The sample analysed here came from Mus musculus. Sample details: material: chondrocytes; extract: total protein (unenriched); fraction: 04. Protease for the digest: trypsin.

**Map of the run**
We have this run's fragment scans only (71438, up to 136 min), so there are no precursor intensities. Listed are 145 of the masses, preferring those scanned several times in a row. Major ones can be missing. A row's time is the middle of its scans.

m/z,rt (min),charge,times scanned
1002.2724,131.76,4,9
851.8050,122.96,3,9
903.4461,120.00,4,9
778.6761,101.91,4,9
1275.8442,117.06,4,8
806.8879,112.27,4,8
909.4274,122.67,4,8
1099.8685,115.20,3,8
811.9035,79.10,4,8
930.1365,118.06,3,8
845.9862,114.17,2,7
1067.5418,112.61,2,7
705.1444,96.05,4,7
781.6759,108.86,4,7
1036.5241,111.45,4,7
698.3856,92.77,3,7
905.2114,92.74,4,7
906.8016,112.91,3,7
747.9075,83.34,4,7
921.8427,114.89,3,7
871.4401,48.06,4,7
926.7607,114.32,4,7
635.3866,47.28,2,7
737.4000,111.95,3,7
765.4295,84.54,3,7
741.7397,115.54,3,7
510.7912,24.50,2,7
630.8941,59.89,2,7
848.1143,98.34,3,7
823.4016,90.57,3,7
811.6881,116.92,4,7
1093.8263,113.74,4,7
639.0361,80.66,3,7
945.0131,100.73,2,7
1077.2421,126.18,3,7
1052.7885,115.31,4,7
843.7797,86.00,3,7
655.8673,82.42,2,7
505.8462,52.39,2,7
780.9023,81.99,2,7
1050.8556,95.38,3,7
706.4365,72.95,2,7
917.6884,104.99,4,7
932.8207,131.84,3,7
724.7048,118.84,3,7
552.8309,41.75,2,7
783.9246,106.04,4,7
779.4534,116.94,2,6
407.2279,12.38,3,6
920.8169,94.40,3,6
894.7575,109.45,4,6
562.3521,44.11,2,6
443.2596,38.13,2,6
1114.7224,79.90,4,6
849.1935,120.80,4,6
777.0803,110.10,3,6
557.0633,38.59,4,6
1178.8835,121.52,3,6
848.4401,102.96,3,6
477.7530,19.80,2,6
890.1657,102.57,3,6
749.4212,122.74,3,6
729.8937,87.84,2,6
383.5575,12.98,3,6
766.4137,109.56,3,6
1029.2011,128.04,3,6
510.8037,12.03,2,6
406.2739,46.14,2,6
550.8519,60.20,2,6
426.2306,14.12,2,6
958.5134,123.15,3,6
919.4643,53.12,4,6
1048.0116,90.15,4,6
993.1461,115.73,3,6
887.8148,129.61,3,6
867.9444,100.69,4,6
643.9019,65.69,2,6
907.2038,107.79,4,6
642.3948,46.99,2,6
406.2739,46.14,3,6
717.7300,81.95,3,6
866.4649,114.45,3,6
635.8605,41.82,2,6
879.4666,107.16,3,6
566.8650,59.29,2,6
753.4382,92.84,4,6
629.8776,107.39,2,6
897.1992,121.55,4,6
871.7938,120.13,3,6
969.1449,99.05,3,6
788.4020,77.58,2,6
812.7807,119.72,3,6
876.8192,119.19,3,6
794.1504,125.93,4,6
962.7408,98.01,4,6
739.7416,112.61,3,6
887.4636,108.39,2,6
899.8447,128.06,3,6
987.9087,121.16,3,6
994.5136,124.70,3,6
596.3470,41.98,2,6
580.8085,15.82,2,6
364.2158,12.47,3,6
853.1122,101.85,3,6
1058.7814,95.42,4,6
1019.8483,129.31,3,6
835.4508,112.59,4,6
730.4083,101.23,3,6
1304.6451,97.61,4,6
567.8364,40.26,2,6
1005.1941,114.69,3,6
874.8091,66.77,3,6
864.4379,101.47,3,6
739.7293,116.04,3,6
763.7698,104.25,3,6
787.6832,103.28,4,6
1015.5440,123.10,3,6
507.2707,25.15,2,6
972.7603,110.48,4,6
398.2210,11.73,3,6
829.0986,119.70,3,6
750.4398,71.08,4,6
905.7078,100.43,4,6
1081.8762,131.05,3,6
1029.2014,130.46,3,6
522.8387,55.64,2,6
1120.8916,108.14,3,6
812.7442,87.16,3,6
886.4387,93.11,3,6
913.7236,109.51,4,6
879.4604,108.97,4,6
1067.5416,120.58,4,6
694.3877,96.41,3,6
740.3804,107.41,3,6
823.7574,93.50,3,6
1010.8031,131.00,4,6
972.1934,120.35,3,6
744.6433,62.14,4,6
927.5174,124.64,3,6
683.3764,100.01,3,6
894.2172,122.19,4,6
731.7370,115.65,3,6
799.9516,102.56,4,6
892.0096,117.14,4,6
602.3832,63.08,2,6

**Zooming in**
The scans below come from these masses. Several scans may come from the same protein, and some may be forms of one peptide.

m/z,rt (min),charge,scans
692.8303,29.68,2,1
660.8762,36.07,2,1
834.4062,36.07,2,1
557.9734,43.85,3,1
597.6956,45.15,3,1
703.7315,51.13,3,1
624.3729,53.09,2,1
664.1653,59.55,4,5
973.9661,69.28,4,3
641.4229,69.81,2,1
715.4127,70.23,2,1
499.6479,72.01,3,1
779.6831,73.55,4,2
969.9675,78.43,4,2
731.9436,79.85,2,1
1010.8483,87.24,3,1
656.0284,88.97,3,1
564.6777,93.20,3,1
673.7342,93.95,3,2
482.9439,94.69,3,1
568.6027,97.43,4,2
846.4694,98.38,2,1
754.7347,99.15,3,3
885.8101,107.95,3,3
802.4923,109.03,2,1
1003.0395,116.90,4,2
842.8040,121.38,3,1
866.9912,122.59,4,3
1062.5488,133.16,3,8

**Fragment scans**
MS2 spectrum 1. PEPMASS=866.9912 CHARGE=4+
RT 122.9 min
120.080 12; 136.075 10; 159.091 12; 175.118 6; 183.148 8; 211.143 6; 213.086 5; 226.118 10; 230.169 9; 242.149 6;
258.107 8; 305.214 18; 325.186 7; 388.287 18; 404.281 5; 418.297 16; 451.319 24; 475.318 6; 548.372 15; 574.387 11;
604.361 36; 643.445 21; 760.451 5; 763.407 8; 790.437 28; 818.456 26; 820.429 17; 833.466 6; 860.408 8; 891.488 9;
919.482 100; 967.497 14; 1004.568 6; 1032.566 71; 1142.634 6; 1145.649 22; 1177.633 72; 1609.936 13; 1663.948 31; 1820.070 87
Ranked matches:
1) [TMTpro]-IGEWELIQESGVPLK[TMTpro]PLFGPGYTGIR | 0.99
Ions assigned:
* 175.118 = y1
* 763.407 = y7
* 820.429 = y8
* 967.497 = y9
* 1177.633 = y11
* 1609.936 = y12
* 1820.070 = y14
* 418.297 = b1
* 475.318 = b2
* 604.361 = b3
* 790.437 = b4
* 919.482 = b5
* 1032.566 = b6
* 1145.649 = b7
* 891.488 = a5
* 1004.568 = a6
* 183.148 = internal PL-CO
* 211.143 = internal PL
* 242.149 = internal IQ
* 258.107 = internal QE
* 643.445 = internal PLK[TMTpro]
* 120.080 = imm F
* 136.075 = imm Y
* 159.091 = imm W
* 305.214 = intact tag

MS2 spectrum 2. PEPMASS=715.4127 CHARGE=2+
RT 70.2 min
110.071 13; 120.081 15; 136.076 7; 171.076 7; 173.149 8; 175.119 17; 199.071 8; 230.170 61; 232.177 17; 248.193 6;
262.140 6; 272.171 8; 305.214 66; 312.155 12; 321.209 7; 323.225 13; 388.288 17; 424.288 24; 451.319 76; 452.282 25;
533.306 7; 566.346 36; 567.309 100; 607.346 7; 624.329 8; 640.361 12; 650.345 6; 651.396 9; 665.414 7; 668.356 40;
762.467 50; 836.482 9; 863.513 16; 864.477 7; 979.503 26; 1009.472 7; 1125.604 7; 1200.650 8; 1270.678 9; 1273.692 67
Ranked matches:
1) [TMTpro]-FDTPVDK[TMTpro] | 0.99
Ions assigned:
* 451.319 = y1
* 566.346 = y2
* 665.414 = y3
* 762.467 = y4
* 863.513 = y5
* 452.282 = b1
* 567.309 = b2
* 668.356 = b3
* 864.477 = b5
* 979.503 = b6
* 650.345 = b3-H2O
* 424.288 = a1
* 640.361 = a3
* 836.482 = a5
* 312.155 = internal PVD
* 120.081 = imm F
* 305.214 = intact tag

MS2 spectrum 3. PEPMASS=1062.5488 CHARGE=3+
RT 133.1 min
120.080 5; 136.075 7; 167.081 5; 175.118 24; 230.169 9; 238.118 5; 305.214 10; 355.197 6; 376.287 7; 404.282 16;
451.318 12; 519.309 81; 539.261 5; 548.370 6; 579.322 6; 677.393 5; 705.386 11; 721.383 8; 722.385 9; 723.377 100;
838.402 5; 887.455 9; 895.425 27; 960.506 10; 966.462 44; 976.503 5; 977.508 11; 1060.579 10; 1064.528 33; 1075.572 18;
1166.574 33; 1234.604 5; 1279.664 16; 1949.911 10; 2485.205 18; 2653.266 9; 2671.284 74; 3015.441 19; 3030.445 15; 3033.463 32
Ranked matches: unassigned

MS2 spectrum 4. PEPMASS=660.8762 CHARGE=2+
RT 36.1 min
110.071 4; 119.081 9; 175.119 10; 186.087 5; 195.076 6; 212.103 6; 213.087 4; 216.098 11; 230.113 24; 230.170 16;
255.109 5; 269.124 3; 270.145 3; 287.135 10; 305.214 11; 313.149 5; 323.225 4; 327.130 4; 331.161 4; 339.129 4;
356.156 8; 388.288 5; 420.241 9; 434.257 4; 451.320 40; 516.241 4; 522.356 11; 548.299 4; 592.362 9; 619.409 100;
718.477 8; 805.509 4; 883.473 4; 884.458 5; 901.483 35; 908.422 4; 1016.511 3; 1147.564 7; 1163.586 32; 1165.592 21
Ranked matches:
1) TQTNASVPAK[TMTpro] | 0.99
Ions assigned:
* 451.320 = y1
* 522.356 = y2
* 619.409 = y3
* 718.477 = y4
* 805.509 = y5
* 230.113 = b2
* 331.161 = b3
* 516.241 = b5
* 212.103 = b2-H2O
* 213.087 = b2-NH3
* 313.149 = b3-H2O
* 186.087 = internal NA
* 216.098 = internal TN
* 269.124 = internal TNA-H2O
* 287.135 = internal TNA
* 305.214 = intact tag

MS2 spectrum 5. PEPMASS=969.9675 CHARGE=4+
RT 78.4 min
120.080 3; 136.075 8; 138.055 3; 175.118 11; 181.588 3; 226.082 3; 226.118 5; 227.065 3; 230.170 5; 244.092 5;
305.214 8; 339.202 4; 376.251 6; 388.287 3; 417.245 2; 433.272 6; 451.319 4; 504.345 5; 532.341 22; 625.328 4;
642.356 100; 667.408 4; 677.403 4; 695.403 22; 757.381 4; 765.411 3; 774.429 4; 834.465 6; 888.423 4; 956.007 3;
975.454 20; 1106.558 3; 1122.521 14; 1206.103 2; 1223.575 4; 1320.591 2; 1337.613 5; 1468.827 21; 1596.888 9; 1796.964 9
Ranked matches:
1) [TMTpro]-AGVYPEK[TMTpro]DQAENEDGAQENTFSMDPQLER | 0.99
Ions assigned:
* 175.118 = y1
* 417.245 = y3
* 642.356 = y5
* 757.381 = y6
* 888.423 = y7
* 975.454 = y8
* 1122.521 = y9
* 1223.575 = y10
* 1337.613 = y11
* 376.251 = b1
* 433.272 = b2
* 532.341 = b3
* 695.403 = b4
* 677.403 = b7++
* 1468.827 = b8
* 1596.888 = b9
* 834.465 = b10++
* 1796.964 = b11
* 956.007 = b12++
* 1106.558 = b15++
* 1206.103 = b17++
* 625.328 = y5-NH3
* 1320.591 = y11-NH3
* 504.345 = a3
* 667.408 = a4
* 226.118 = internal PQ
* 244.092 = internal DQ
* 339.202 = internal PQL
* 774.429 = internal PEK[TMTpro]D
* 120.080 = imm F
* 136.075 = imm Y
* 305.214 = intact tag

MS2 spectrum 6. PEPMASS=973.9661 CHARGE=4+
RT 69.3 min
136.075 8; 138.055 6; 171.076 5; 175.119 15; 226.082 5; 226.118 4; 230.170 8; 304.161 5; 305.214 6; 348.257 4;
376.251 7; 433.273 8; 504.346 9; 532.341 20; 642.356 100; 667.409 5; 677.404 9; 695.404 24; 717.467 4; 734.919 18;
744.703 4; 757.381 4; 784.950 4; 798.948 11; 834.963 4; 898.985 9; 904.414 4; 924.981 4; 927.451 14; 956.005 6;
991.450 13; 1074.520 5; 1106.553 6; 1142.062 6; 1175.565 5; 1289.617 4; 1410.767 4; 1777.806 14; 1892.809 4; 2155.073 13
Compared with scan 5, the neutral mass is about 15.99 Da heavier. Recurring here: that scan's b3, b4, b7++, b12++, b15++, y1, y5 and y6. Moved by the same mass: scan 5's y7 to 904.414, y8 to 991.450.
Ranked matches:
1) [TMTpro]-AGVYPEK[TMTpro]DQAENEDGAQENTFSM[Oxidation]DPQLER | 0.99
Ions assigned:
* 175.119 = y1
* 304.161 = y2
* 642.356 = y5
* 757.381 = y6
* 904.414 = y7
* 991.450 = y8
* 376.251 = b1
* 433.273 = b2
* 532.341 = b3
* 695.404 = b4
* 677.404 = b7++
* 734.919 = b8++
* 798.948 = b9++
* 898.985 = b11++
* 956.005 = b12++
* 2155.073 = b14
* 1106.553 = b15++
* 1142.062 = b16++
* 927.451 = y8-CH4SO
* 1074.520 = y9-CH4SO
* 1175.565 = y10-CH4SO
* 1289.617 = y11-CH4SO
* 348.257 = a1
* 504.346 = a3
* 667.409 = a4
* 226.118 = internal PQ
* 136.075 = imm Y
* 305.214 = intact tag

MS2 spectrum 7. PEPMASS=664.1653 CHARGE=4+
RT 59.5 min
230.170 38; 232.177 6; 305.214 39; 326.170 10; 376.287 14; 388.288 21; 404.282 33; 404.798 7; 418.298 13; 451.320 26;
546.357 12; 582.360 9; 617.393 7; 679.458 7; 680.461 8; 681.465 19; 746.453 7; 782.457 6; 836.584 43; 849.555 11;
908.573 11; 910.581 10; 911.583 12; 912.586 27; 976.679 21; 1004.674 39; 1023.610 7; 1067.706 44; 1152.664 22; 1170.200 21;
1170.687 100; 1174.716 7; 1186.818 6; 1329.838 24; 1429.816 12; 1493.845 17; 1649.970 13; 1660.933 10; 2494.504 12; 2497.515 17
Ranked matches:
1) [TMTpro]-VK[TMTpro]PAPIDQEPSK[TMTpro]K[TMTpro] | 0.99
Ions assigned:
* 451.320 = y1
* 1067.706 = y4
* 1649.970 = y9
* 404.282 = b1
* 836.584 = b2
* 1004.674 = b4
* 1329.838 = b7
* 376.287 = a1
* 976.679 = a4
* 326.170 = internal PID
* 617.393 = internal PSK[TMTpro]
* 305.214 = intact tag

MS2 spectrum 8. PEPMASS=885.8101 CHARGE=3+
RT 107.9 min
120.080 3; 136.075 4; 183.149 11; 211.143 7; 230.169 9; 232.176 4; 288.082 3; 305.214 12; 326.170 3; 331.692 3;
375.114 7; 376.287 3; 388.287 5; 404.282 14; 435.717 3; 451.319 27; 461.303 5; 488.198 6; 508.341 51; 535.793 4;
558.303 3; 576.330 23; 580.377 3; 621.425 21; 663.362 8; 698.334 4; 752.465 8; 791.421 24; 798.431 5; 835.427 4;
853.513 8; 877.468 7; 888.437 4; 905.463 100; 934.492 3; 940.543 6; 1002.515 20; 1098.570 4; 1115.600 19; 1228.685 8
Ranked matches:
1) [TMTpro]-VGDSQNPLLSDGDLSTMIGK[TMTpro] | 0.99
Ions assigned:
* 451.319 = y1
* 508.341 = y2
* 621.425 = y3
* 752.465 = y4
* 853.513 = y5
* 940.543 = y6
* 404.282 = b1
* 461.303 = b2
* 576.330 = b3
* 663.362 = b4
* 791.421 = b5
* 905.463 = b6
* 1002.515 = b7
* 1115.600 = b8
* 1228.685 = b9
* 888.437 = b6-NH3
* 1098.570 = b8-NH3
* 376.287 = a1
* 877.468 = a6
* 183.149 = internal PL-CO
* 211.143 = internal PL
* 288.082 = internal DGD
* 375.114 = internal SDGD
* 305.214 = intact tag

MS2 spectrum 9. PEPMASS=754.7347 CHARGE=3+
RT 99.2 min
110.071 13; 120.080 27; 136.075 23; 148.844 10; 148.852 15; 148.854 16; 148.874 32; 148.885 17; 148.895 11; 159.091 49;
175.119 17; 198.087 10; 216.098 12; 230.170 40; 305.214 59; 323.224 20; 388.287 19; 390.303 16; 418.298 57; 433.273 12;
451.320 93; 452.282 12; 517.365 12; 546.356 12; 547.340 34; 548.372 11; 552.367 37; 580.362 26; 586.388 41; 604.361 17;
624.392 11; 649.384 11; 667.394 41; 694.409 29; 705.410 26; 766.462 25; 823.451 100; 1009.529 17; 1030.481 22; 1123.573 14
Ranked matches:
1) [TMTpro]-ALDTVEDDMSISVEK[TMTpro] with an M+2 precursor | 0.55
2) [TMTpro]-ALDTVEDDMSIVSEK[TMTpro] with an M+2 precursor | 0.20
The peaks leave doubt about the order of one residue pair.
Ions assigned for the leading candidate:
* 451.320 = y1
* 580.362 = y2
* 766.462 = y4
* 604.361 = b3
* 705.410 = b4
* 305.214 = intact tag

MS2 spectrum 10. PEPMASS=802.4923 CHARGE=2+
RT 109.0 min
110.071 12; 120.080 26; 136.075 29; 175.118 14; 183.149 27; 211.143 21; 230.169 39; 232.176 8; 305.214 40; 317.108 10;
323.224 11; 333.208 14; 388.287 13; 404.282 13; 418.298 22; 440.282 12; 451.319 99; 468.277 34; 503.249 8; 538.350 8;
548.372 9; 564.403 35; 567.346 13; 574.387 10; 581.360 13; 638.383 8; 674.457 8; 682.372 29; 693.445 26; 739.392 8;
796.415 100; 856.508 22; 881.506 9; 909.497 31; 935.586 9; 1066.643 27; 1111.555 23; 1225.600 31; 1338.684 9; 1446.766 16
Ranked matches:
1) [TMTpro]-YLGLLAMSK[TMTpro] | 0.99
Ions assigned:
* 451.319 = y1
* 538.350 = y2
* 468.277 = b1
* 581.360 = b2
* 638.383 = b3
* 935.586 = b6
* 440.282 = a1
* 136.075 = imm Y
* 305.214 = intact tag

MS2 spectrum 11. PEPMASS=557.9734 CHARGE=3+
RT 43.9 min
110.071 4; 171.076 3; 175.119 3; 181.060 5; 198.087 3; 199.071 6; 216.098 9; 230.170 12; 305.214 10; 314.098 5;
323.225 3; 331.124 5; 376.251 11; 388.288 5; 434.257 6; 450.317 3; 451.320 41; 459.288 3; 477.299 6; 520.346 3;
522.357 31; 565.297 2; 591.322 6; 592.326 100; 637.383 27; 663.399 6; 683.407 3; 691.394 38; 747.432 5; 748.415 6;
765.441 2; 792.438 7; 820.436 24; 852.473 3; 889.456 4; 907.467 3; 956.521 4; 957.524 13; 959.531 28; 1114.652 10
Ranked matches:
1) [TMTpro]-ATDVESQDAK[TMTpro] | 0.99
Ions assigned:
* 451.320 = y1
* 522.357 = y2
* 637.383 = y3
* 765.441 = y4
* 852.473 = y5
* 376.251 = b1
* 477.299 = b2
* 592.326 = b3
* 691.394 = b4
* 820.436 = b5
* 907.467 = b6
* 747.432 = y4-H2O
* 748.415 = y4-NH3
* 459.288 = b2-H2O
* 889.456 = b6-H2O
* 663.399 = a4
* 792.438 = a5
* 198.087 = internal SQ-H2O
* 216.098 = internal SQ
* 331.124 = internal SQD
* 305.214 = intact tag

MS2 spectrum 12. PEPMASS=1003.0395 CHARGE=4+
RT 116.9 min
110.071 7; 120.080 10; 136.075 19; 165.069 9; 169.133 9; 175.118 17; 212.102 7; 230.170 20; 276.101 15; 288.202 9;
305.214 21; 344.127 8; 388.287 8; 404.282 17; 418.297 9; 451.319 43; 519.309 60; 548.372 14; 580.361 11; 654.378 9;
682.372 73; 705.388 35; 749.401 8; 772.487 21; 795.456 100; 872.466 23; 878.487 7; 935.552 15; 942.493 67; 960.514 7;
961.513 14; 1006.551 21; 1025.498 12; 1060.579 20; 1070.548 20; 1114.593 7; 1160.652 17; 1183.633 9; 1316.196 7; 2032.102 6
Ranked matches:
1) [TMTpro]-VDYIM[Oxidation]QLPVPMDAALNK[TMTpro]EELLEYEEK[TMTpro] | 0.90
Ions assigned:
* 451.319 = y1
* 580.361 = y2
* 872.466 = y4
* 1114.593 = y6
* 2032.102 = y11
* 404.282 = b1
* 519.309 = b2
* 682.372 = b3
* 795.456 = b4
* 942.493 = b5
* 1070.548 = b6
* 1183.633 = b7
* 878.487 = b5-CH4SO
* 1006.551 = b6-CH4SO
* 654.378 = a3
* 276.101 = internal M[Oxidation]Q
* 344.127 = internal PMD
* 136.075 = imm Y
* 305.214 = intact tag

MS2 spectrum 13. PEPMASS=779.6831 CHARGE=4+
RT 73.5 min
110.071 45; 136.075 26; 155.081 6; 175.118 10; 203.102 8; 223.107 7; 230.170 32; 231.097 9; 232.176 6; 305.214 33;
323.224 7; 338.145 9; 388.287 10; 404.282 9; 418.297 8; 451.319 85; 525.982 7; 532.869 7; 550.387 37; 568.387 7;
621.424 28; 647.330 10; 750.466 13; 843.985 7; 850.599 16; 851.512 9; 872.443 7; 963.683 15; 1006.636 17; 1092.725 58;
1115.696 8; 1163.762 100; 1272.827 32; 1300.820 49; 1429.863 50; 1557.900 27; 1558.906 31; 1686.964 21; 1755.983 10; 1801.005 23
Ranked matches:
1) [TMTpro]-K[TMTpro]LLEAHEEQNVDSYTEAVK[TMTpro] | 0.98
Ions assigned:
* 451.319 = y1
* 550.387 = y2
* 621.424 = y3
* 750.466 = y4
* 851.512 = y5
* 850.599 = b2
* 963.683 = b3
* 1092.725 = b4
* 1163.762 = b5
* 1300.820 = b6
* 1429.863 = b7
* 1558.906 = b8
* 1686.964 = b9
* 843.985 = b9++
* 1801.005 = b10
* 1272.827 = a6
* 203.102 = internal TE-CO
* 231.097 = internal TE
* 338.145 = internal EAH
* 110.071 = imm H
* 136.075 = imm Y
* 305.214 = intact tag

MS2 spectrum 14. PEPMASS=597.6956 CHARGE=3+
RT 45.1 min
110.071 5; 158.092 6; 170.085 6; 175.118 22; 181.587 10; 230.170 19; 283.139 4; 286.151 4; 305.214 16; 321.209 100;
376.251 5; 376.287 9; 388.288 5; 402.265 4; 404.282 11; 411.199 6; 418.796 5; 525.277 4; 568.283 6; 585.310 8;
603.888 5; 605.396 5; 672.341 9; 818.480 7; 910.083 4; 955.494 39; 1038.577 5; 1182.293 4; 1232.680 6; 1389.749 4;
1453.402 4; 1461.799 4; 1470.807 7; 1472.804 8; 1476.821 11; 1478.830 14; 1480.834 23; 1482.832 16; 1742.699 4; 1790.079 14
Ranked matches:
1) [TMTpro]-VK[TMTpro]PSVSPANQR | 0.99
Ions assigned:
* 175.118 = y1
* 585.310 = y5
* 672.341 = y6
* 955.494 = y9
* 404.282 = b1
* 418.796 = b2++
* 603.888 = b6++
* 158.092 = y1-NH3
* 286.151 = y2-NH3
* 568.283 = y5-NH3
* 376.287 = a1
* 283.139 = internal PAN
* 411.199 = internal PANQ
* 305.214 = intact tag

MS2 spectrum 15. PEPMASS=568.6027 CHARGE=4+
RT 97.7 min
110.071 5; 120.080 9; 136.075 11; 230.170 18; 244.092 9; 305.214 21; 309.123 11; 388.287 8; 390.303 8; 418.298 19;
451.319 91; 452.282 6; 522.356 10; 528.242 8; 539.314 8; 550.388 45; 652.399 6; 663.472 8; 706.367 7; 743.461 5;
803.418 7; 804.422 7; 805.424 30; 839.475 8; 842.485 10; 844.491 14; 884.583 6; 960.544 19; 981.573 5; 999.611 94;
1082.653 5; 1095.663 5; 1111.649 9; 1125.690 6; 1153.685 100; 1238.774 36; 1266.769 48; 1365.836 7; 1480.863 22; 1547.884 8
Ranked matches:
1) [TMTpro]-FK[TMTpro]DPGLVDQLVK[TMTpro] | 0.99
Ions assigned:
* 451.319 = y1
* 550.388 = y2
* 663.472 = y3
* 452.282 = b1
* 884.583 = b2
* 999.611 = b3
* 1153.685 = b5
* 1266.769 = b6
* 1365.836 = b7
* 1480.863 = b8
* 1125.690 = a5
* 1238.774 = a6
* 244.092 = internal DQ
* 120.080 = imm F
* 305.214 = intact tag

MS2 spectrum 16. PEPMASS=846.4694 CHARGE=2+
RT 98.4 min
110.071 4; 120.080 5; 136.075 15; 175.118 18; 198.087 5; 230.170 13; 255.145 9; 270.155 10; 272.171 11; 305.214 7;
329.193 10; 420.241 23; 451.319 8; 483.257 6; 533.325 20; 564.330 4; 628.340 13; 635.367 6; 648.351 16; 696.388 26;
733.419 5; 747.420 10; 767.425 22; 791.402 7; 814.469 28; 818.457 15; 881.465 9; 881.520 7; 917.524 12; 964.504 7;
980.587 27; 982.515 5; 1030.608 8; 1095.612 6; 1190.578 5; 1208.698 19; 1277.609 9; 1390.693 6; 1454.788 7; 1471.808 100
Ranked matches:
1) [TMTpro]-DLDVAVLVGSM[Oxidation]PR | 0.99
Ions assigned:
* 175.118 = y1
* 272.171 = y2
* 420.241 = b1
* 533.325 = b2
* 648.351 = b3
* 747.420 = b4
* 818.457 = b5
* 917.524 = b6
* 1030.608 = b7
* 255.145 = y2-NH3
* 881.520 = y9-CH4SO
* 980.587 = y10-CH4SO
* 1095.612 = y11-CH4SO
* 1208.698 = y12-CH4SO
* 628.340 = y12-NH3++
* 814.469 = prec-CH4SO++
* 305.214 = intact tag

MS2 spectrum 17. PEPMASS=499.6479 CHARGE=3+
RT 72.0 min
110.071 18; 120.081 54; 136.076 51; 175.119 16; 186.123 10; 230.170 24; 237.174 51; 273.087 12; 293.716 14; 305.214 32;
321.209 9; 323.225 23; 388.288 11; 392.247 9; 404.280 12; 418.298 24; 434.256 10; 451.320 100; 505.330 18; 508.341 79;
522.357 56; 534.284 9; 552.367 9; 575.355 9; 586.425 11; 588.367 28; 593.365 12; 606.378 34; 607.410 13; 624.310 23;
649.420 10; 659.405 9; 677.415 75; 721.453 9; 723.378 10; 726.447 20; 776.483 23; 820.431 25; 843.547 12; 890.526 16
Ranked matches:
1) [TMTpro]-LSTAVNVGK[TMTpro] | 0.99
Ions assigned:
* 451.320 = y1
* 508.341 = y2
* 607.410 = y3
* 721.453 = y4
* 418.298 = b1
* 505.330 = b2
* 606.378 = b3
* 677.415 = b4
* 776.483 = b5
* 890.526 = b6
* 588.367 = b3-H2O
* 659.405 = b4-H2O
* 649.420 = a4
* 305.214 = intact tag

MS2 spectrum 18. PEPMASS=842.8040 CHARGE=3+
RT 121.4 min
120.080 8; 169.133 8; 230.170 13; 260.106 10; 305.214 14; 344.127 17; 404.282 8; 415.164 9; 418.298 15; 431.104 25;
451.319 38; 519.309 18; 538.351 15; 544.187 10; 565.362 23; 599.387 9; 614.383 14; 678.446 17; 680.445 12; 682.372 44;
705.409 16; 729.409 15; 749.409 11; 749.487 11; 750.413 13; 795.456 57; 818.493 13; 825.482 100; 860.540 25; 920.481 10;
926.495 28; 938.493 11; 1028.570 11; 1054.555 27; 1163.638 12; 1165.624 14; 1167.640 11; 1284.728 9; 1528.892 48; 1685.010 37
Relative to scan 12, the neutral mass is about 1482.74 Da lighter. The peaks in common include that scan's b1, b2, b3, b4 and y1.
Ranked matches:
1) [TMTpro]-VDYIMQLPVPMDAALNK[TMTpro] | 0.99
Ions assigned:
* 451.319 = y1
* 565.362 = y2
* 678.446 = y3
* 749.487 = y4
* 1163.638 = y8
* 404.282 = b1
* 519.309 = b2
* 682.372 = b3
* 795.456 = b4
* 926.495 = b5
* 1054.555 = b6
* 1167.640 = b7
* 344.127 = internal PMD
* 415.164 = internal PMDA
* 305.214 = intact tag

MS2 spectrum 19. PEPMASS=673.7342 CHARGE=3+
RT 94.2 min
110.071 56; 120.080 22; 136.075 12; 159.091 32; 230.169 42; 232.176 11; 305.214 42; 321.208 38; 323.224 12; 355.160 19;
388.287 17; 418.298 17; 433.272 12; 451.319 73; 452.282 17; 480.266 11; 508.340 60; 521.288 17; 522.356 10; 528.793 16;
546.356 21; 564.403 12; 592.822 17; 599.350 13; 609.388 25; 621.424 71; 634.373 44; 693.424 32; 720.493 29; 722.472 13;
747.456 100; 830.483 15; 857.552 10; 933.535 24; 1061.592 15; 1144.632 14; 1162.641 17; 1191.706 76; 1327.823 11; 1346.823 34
Ranked matches:
1) [TMTpro]-SELLWQTHVLGK[TMTpro] | 0.99
Ions assigned:
* 451.319 = y1
* 508.340 = y2
* 621.424 = y3
* 720.493 = y4
* 857.552 = y5
* 521.288 = b2
* 634.373 = b3
* 747.456 = b4
* 933.535 = b5
* 1061.592 = b6
* 1162.641 = b7
* 1144.632 = b7-H2O
* 110.071 = imm H
* 159.091 = imm W
* 305.214 = intact tag
Probable co-eluting peptide: [TMTpro]-QLFHPEQLITGK[TMTpro]/3 at m/z 673.73, with b2 546.356, y3 609.388, b3 693.424, y4 722.472, b4 830.483

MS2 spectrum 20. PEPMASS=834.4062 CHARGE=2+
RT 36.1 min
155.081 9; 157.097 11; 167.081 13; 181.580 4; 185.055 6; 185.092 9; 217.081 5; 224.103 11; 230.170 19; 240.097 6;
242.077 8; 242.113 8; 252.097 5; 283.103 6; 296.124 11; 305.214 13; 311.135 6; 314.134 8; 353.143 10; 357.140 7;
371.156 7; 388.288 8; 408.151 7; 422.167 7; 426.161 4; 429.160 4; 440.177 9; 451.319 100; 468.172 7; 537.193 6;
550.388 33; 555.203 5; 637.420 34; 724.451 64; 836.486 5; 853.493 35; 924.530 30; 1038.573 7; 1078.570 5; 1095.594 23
Ranked matches:
1) DSGPSEGNAESSVK[TMTpro] | 0.99
Ions assigned:
* 451.319 = y1
* 550.388 = y2
* 637.420 = y3
* 724.451 = y4
* 853.493 = y5
* 924.530 = y6
* 1038.573 = y7
* 1095.594 = y8
* 357.140 = b4
* 1078.570 = y8-NH3
* 185.055 = b2-H2O
* 242.077 = b3-H2O
* 426.161 = b5-H2O
* 555.203 = b6-H2O
* 155.081 = internal GP
* 157.097 = internal PS-CO
* 167.081 = internal PS-H2O
* 185.092 = internal PS
* 217.081 = internal SE
* 224.103 = internal SGP-H2O
* 242.113 = internal SGP
* 296.124 = internal PSE-H2O
* 314.134 = internal PSE
* 371.156 = internal GPSE
* 305.214 = intact tag

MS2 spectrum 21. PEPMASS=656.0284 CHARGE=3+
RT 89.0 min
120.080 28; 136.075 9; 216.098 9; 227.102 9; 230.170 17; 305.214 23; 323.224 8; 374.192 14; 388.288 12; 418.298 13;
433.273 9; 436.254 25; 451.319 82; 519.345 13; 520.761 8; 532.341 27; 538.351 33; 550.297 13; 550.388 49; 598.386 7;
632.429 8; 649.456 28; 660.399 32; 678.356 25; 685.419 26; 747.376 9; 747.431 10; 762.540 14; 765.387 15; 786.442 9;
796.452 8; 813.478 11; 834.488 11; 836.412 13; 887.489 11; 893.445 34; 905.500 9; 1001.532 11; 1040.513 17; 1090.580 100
Ranked matches:
1) [TMTpro]-MNQSQFIQFSK[TMTpro] | 0.99
Ions assigned:
* 451.319 = y1
* 538.351 = y2
* 685.419 = y3
* 813.478 = y4
* 436.254 = b1
* 550.297 = b2
* 678.356 = b3
* 765.387 = b4
* 893.445 = b5
* 1040.513 = b6
* 796.452 = y4-NH3
* 747.376 = b4-H2O
* 216.098 = internal QS
* 120.080 = imm F
* 305.214 = intact tag
Probable co-eluting peptide: [TMTpro]-AGVQSGTNALLVVK[TMTpro]/3 at m/z 655.74, with b2 433.273, b3 532.341, y2 550.388, y3 649.456, b4 660.399, b5 747.431, y4 762.540, b7 905.500, b9 1090.580

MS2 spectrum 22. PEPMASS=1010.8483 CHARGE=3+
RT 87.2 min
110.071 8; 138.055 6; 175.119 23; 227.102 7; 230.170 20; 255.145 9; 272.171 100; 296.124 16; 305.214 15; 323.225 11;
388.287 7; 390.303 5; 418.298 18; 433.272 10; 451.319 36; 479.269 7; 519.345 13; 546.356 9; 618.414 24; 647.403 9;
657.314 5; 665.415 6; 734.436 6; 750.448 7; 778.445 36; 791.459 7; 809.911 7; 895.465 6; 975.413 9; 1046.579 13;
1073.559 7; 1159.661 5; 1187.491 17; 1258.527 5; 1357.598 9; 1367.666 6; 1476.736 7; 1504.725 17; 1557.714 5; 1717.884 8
Ranked matches:
1) [TMTpro]-QITSGPSAIGGSITVVAPDSC[Carbamidomethyl]APC[Carbamidomethyl]QPR | 0.99
Ions assigned:
* 175.119 = y1
* 272.171 = y2
* 657.314 = y5
* 975.413 = y8
* 1187.491 = y10
* 1258.527 = y11
* 1357.598 = y12
* 1557.714 = y14
* 433.272 = b1
* 546.356 = b2
* 647.403 = b3
* 734.436 = b4
* 791.459 = b5
* 1046.579 = b8
* 1159.661 = b9
* 255.145 = y2-NH3
* 305.214 = intact tag

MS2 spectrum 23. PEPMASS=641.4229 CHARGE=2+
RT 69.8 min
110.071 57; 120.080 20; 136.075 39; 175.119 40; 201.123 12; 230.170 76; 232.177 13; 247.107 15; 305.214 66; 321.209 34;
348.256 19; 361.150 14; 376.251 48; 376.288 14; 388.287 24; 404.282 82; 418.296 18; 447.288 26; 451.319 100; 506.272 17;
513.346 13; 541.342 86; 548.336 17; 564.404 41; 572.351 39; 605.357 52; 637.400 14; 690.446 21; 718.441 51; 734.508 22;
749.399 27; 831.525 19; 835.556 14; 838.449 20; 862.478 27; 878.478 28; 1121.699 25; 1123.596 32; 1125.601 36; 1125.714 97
Ranked matches:
1) [TMTpro]-AATGILK[TMTpro] | 0.99
Ions assigned:
* 451.319 = y1
* 564.404 = y2
* 734.508 = y4
* 835.556 = y5
* 376.251 = b1
* 447.288 = b2
* 548.336 = b3
* 605.357 = b4
* 718.441 = b5
* 831.525 = b6
* 348.256 = a1
* 690.446 = a5
* 305.214 = intact tag

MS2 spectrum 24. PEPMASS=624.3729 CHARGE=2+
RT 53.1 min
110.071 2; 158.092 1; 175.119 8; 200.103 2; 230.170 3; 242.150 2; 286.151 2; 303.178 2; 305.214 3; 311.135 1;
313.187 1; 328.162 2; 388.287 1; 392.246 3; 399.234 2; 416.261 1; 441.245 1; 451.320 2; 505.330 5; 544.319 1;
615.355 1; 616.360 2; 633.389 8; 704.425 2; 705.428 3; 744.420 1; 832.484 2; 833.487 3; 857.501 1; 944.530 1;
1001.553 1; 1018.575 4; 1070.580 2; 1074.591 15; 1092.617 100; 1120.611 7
Ranked matches:
1) [TMTpro]-SLQAQLQR | 0.99
Ions assigned:
* 175.119 = y1
* 303.178 = y2
* 416.261 = y3
* 544.319 = y4
* 615.355 = y5
* 392.246 = b1
* 505.330 = b2
* 633.389 = b3
* 704.425 = b4
* 832.484 = b5
* 158.092 = y1-NH3
* 286.151 = y2-NH3
* 399.234 = y3-NH3
* 616.360 = b3-NH3
* 305.214 = intact tag

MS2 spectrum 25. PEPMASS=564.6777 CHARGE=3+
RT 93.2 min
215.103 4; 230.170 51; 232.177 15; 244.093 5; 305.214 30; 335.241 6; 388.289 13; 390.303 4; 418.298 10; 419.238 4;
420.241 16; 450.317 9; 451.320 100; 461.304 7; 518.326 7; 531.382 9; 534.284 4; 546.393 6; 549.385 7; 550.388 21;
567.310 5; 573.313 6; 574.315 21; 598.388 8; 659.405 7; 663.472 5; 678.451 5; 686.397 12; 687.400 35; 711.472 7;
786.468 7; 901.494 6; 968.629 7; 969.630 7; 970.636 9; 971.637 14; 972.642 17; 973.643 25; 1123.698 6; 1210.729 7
Against scan 15, the neutral mass is about 579.37 Da lighter. The peaks in common include scan 15's y1, y2 and y3. Shifted by that mass: that scan's b3 to 420.241 (b1 here), b5 to 574.315 (b3 here), b6 to 687.400 (b4 here), b7 to 786.468 (b5 here), b8 to 901.494 (b6 here).
Ranked matches:
1) [TMTpro]-DPGLVDQLVK[TMTpro] | 0.99
Ions assigned:
* 451.320 = y1
* 550.388 = y2
* 663.472 = y3
* 420.241 = b1
* 574.315 = b3
* 687.400 = b4
* 786.468 = b5
* 901.494 = b6
* 659.405 = a4
* 305.214 = intact tag

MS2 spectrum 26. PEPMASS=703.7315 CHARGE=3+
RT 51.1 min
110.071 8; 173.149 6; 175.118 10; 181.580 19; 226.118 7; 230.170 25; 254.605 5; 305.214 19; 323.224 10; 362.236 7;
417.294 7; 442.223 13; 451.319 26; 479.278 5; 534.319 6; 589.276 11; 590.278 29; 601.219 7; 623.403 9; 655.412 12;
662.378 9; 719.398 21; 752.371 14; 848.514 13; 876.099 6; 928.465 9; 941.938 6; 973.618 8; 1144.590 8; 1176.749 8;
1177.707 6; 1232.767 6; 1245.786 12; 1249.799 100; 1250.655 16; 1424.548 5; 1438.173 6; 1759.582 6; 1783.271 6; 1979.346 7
Ranked matches:
1) [TMTpro]-GATQGPSTGTVPQATK[TMTpro] | 0.90
Ions assigned:
* 451.319 = y1
* 623.403 = y3
* 848.514 = y5
* 362.236 = b1
* 534.319 = b3
* 662.378 = b4
* 719.398 = b5
* 1144.590 = b10-H2O
* 305.214 = intact tag

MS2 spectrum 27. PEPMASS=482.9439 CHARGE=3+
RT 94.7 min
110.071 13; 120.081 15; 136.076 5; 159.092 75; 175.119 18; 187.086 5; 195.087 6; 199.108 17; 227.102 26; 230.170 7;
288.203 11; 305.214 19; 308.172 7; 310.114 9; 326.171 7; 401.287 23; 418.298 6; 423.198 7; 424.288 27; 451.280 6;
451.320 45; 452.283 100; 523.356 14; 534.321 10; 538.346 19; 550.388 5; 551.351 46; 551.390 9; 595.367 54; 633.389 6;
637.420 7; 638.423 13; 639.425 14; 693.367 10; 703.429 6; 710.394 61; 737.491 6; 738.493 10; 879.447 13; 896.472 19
Ranked matches:
1) [TMTpro]-FVWN[Deamidated]GHLLR | 0.99
Ions assigned:
* 175.119 = y1
* 288.203 = y2
* 401.287 = y3
* 538.346 = y4
* 595.367 = y5
* 710.394 = y6
* 896.472 = y7
* 452.283 = b1
* 551.351 = b2
* 693.367 = y6-NH3
* 879.447 = y7-NH3
* 424.288 = a1
* 523.356 = a2
* 195.087 = internal GH
* 308.172 = internal GHL
* 310.114 = internal N[Deamidated]GH
* 423.198 = internal N[Deamidated]GHL
* 110.071 = imm H
* 120.081 = imm F
* 159.092 = imm W
* 305.214 = intact tag

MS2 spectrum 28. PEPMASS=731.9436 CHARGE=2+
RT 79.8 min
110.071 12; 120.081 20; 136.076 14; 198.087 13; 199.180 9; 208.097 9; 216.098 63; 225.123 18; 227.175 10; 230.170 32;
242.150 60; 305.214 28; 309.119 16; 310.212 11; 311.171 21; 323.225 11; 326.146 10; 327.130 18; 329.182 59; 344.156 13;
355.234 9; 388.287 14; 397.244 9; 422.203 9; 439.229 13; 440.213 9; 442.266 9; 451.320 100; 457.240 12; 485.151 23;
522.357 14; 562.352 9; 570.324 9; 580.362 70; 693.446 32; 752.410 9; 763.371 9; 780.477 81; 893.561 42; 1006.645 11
Ranked matches:
1) LQSQLLSIEK[TMTpro] | 0.75
2) LQSQLLSLEK[TMTpro] | 0.25
I/L variants: identical fragment masses.
Ions assigned for the leading candidate:
* 451.320 = y1
* 580.362 = y2
* 693.446 = y3
* 780.477 = y4
* 893.561 = y5
* 1006.645 = y6
* 242.150 = b2
* 329.182 = b3
* 457.240 = b4
* 570.324 = b5
* 562.352 = y2-H2O
* 225.123 = b2-NH3
* 311.171 = b3-H2O
* 439.229 = b4-H2O
* 440.213 = b4-NH3
* 198.087 = internal QS-H2O
* 199.180 = internal LL-CO
* 216.098 = internal QS
* 227.175 = internal LL
* 326.146 = internal QSQ-H2O
* 344.156 = internal QSQ
* 355.234 = internal QLL
* 442.266 = internal SQLL
* 305.214 = intact tag

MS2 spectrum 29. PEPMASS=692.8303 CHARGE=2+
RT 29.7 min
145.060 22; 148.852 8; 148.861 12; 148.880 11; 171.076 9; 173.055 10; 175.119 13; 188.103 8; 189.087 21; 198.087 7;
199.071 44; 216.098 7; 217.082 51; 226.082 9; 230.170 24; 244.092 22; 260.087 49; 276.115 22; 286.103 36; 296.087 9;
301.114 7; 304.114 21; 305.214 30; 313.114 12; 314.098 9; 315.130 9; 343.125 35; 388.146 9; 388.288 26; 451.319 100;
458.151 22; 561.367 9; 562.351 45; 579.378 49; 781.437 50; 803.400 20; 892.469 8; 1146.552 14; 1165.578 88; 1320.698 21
Ranked matches: no peptide assigned

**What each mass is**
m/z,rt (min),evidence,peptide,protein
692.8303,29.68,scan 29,no label,-
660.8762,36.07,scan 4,TQTNASVPAK[TMTpro],Atf6
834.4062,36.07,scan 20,DSGPSEGNAESSVK[TMTpro],Tbc1d8b
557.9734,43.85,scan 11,[TMTpro]-ATDVESQDAK[TMTpro],Znf830
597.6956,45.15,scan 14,[TMTpro]-VK[TMTpro]PSVSPANQR,Atf6
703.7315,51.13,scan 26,[TMTpro]-GATQGPSTGTVPQATK[TMTpro],Znf830
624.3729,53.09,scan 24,[TMTpro]-SLQAQLQR,Sacm1l
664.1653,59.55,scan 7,[TMTpro]-VK[TMTpro]PAPIDQEPSK[TMTpro]K[TMTpro],Sars1
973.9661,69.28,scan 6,[TMTpro]-AGVYPEK[TMTpro]DQAENEDGAQENTFSM[Oxidation]DPQLER,Dnm2
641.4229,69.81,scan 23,[TMTpro]-AATGILK[TMTpro],Dis3l2
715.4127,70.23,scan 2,[TMTpro]-FDTPVDK[TMTpro],Gtf2b
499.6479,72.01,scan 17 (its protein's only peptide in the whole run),[TMTpro]-LSTAVNVGK[TMTpro],Slc41a2 (rests on one peptide)
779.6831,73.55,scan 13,[TMTpro]-K[TMTpro]LLEAHEEQNVDSYTEAVK[TMTpro],Napa
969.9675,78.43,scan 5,[TMTpro]-AGVYPEK[TMTpro]DQAENEDGAQENTFSMDPQLER,Dnm2
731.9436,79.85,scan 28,LQSQLLSIEK[TMTpro] (I or L uncertain),Dnm2 (or a close relative)
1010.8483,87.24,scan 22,[TMTpro]-QITSGPSAIGGSITVVAPDSC[Carbamidomethyl]APC[Carbamidomethyl]QPR,-
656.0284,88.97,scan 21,[TMTpro]-MNQSQFIQFSK[TMTpro],Tbc1d8b
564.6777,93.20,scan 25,[TMTpro]-DPGLVDQLVK[TMTpro],Sars1
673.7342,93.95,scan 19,[TMTpro]-SELLWQTHVLGK[TMTpro],Znf830
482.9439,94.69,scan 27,[TMTpro]-FVWN[Deamidated]GHLLR,Sacm1l
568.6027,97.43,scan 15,[TMTpro]-FK[TMTpro]DPGLVDQLVK[TMTpro],Sars1
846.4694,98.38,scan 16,[TMTpro]-DLDVAVLVGSM[Oxidation]PR,Mdh1
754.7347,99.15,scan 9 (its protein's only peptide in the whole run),[TMTpro]-ALDTVEDDMSISVEK[TMTpro] with an M+2 precursor (uncertain),"Fdft1, if the peptide is right (rests on one peptide)"
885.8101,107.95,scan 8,[TMTpro]-VGDSQNPLLSDGDLSTMIGK[TMTpro],Gtf2b
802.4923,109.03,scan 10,[TMTpro]-YLGLLAMSK[TMTpro],Ap3d1
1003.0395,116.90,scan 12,[TMTpro]-VDYIM[Oxidation]QLPVPMDAALNK[TMTpro]EELLEYEEK[TMTpro],Usp5
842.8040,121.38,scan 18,[TMTpro]-VDYIMQLPVPMDAALNK[TMTpro],Usp5
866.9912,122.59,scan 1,[TMTpro]-IGEWELIQESGVPLK[TMTpro]PLFGPGYTGIR,Usp5
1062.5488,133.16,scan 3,no label,-

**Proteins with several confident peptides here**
- Scans 1, 12 and 18: 3 peptides of Ubiquitin carboxyl-terminal hydrolase 5 (Usp5, P56399). These scans cover residues 304-329 and 483-508 of its 858 residues.
- Scans 2 and 8: 2 peptides of Transcription initiation factor IIB (Gtf2b, P62915). These scans cover residues 67-86 and 306-312 of its 316 residues.
- Scans 4 and 14: 2 peptides of Cyclic AMP-dependent transcription factor ATF-6 alpha (Atf6, F6VAN0). These scans cover residues 179-188 and 392-402 of its 656 residues.
- Scans 5, 6 and 28: 2 peptides of Dynamin-2 (Dnm2, P39054). These scans cover residues 300-309 and 623-651 of its 870 residues. 1 of the peptides could also come from a close relative.
- Scans 7, 15 and 25: 3 peptides of Serine--tRNA ligase, cytoplasmic (Sars1, P26638). These scans cover residues 27-38 and 471-483 of its 512 residues.
- Scans 11, 19 and 26: 3 peptides of Zinc finger protein 830 (Znf830, Q8R1N0). These scans cover residues 62-73, 87-102 and 105-114 of its 363 residues.
- Scans 20 and 21: 2 peptides of TBC1 domain family member 8B (Tbc1d8b, A3KGB4). These scans cover residues 986-996 and 1044-1057 of its 1114 residues.
- Scans 24 and 27: 2 peptides of Phosphatidylinositol-3-phosphatase SAC1 (Sacm1l, Q9EP69). These scans cover residues 166-174 and 407-414 of its 587 residues.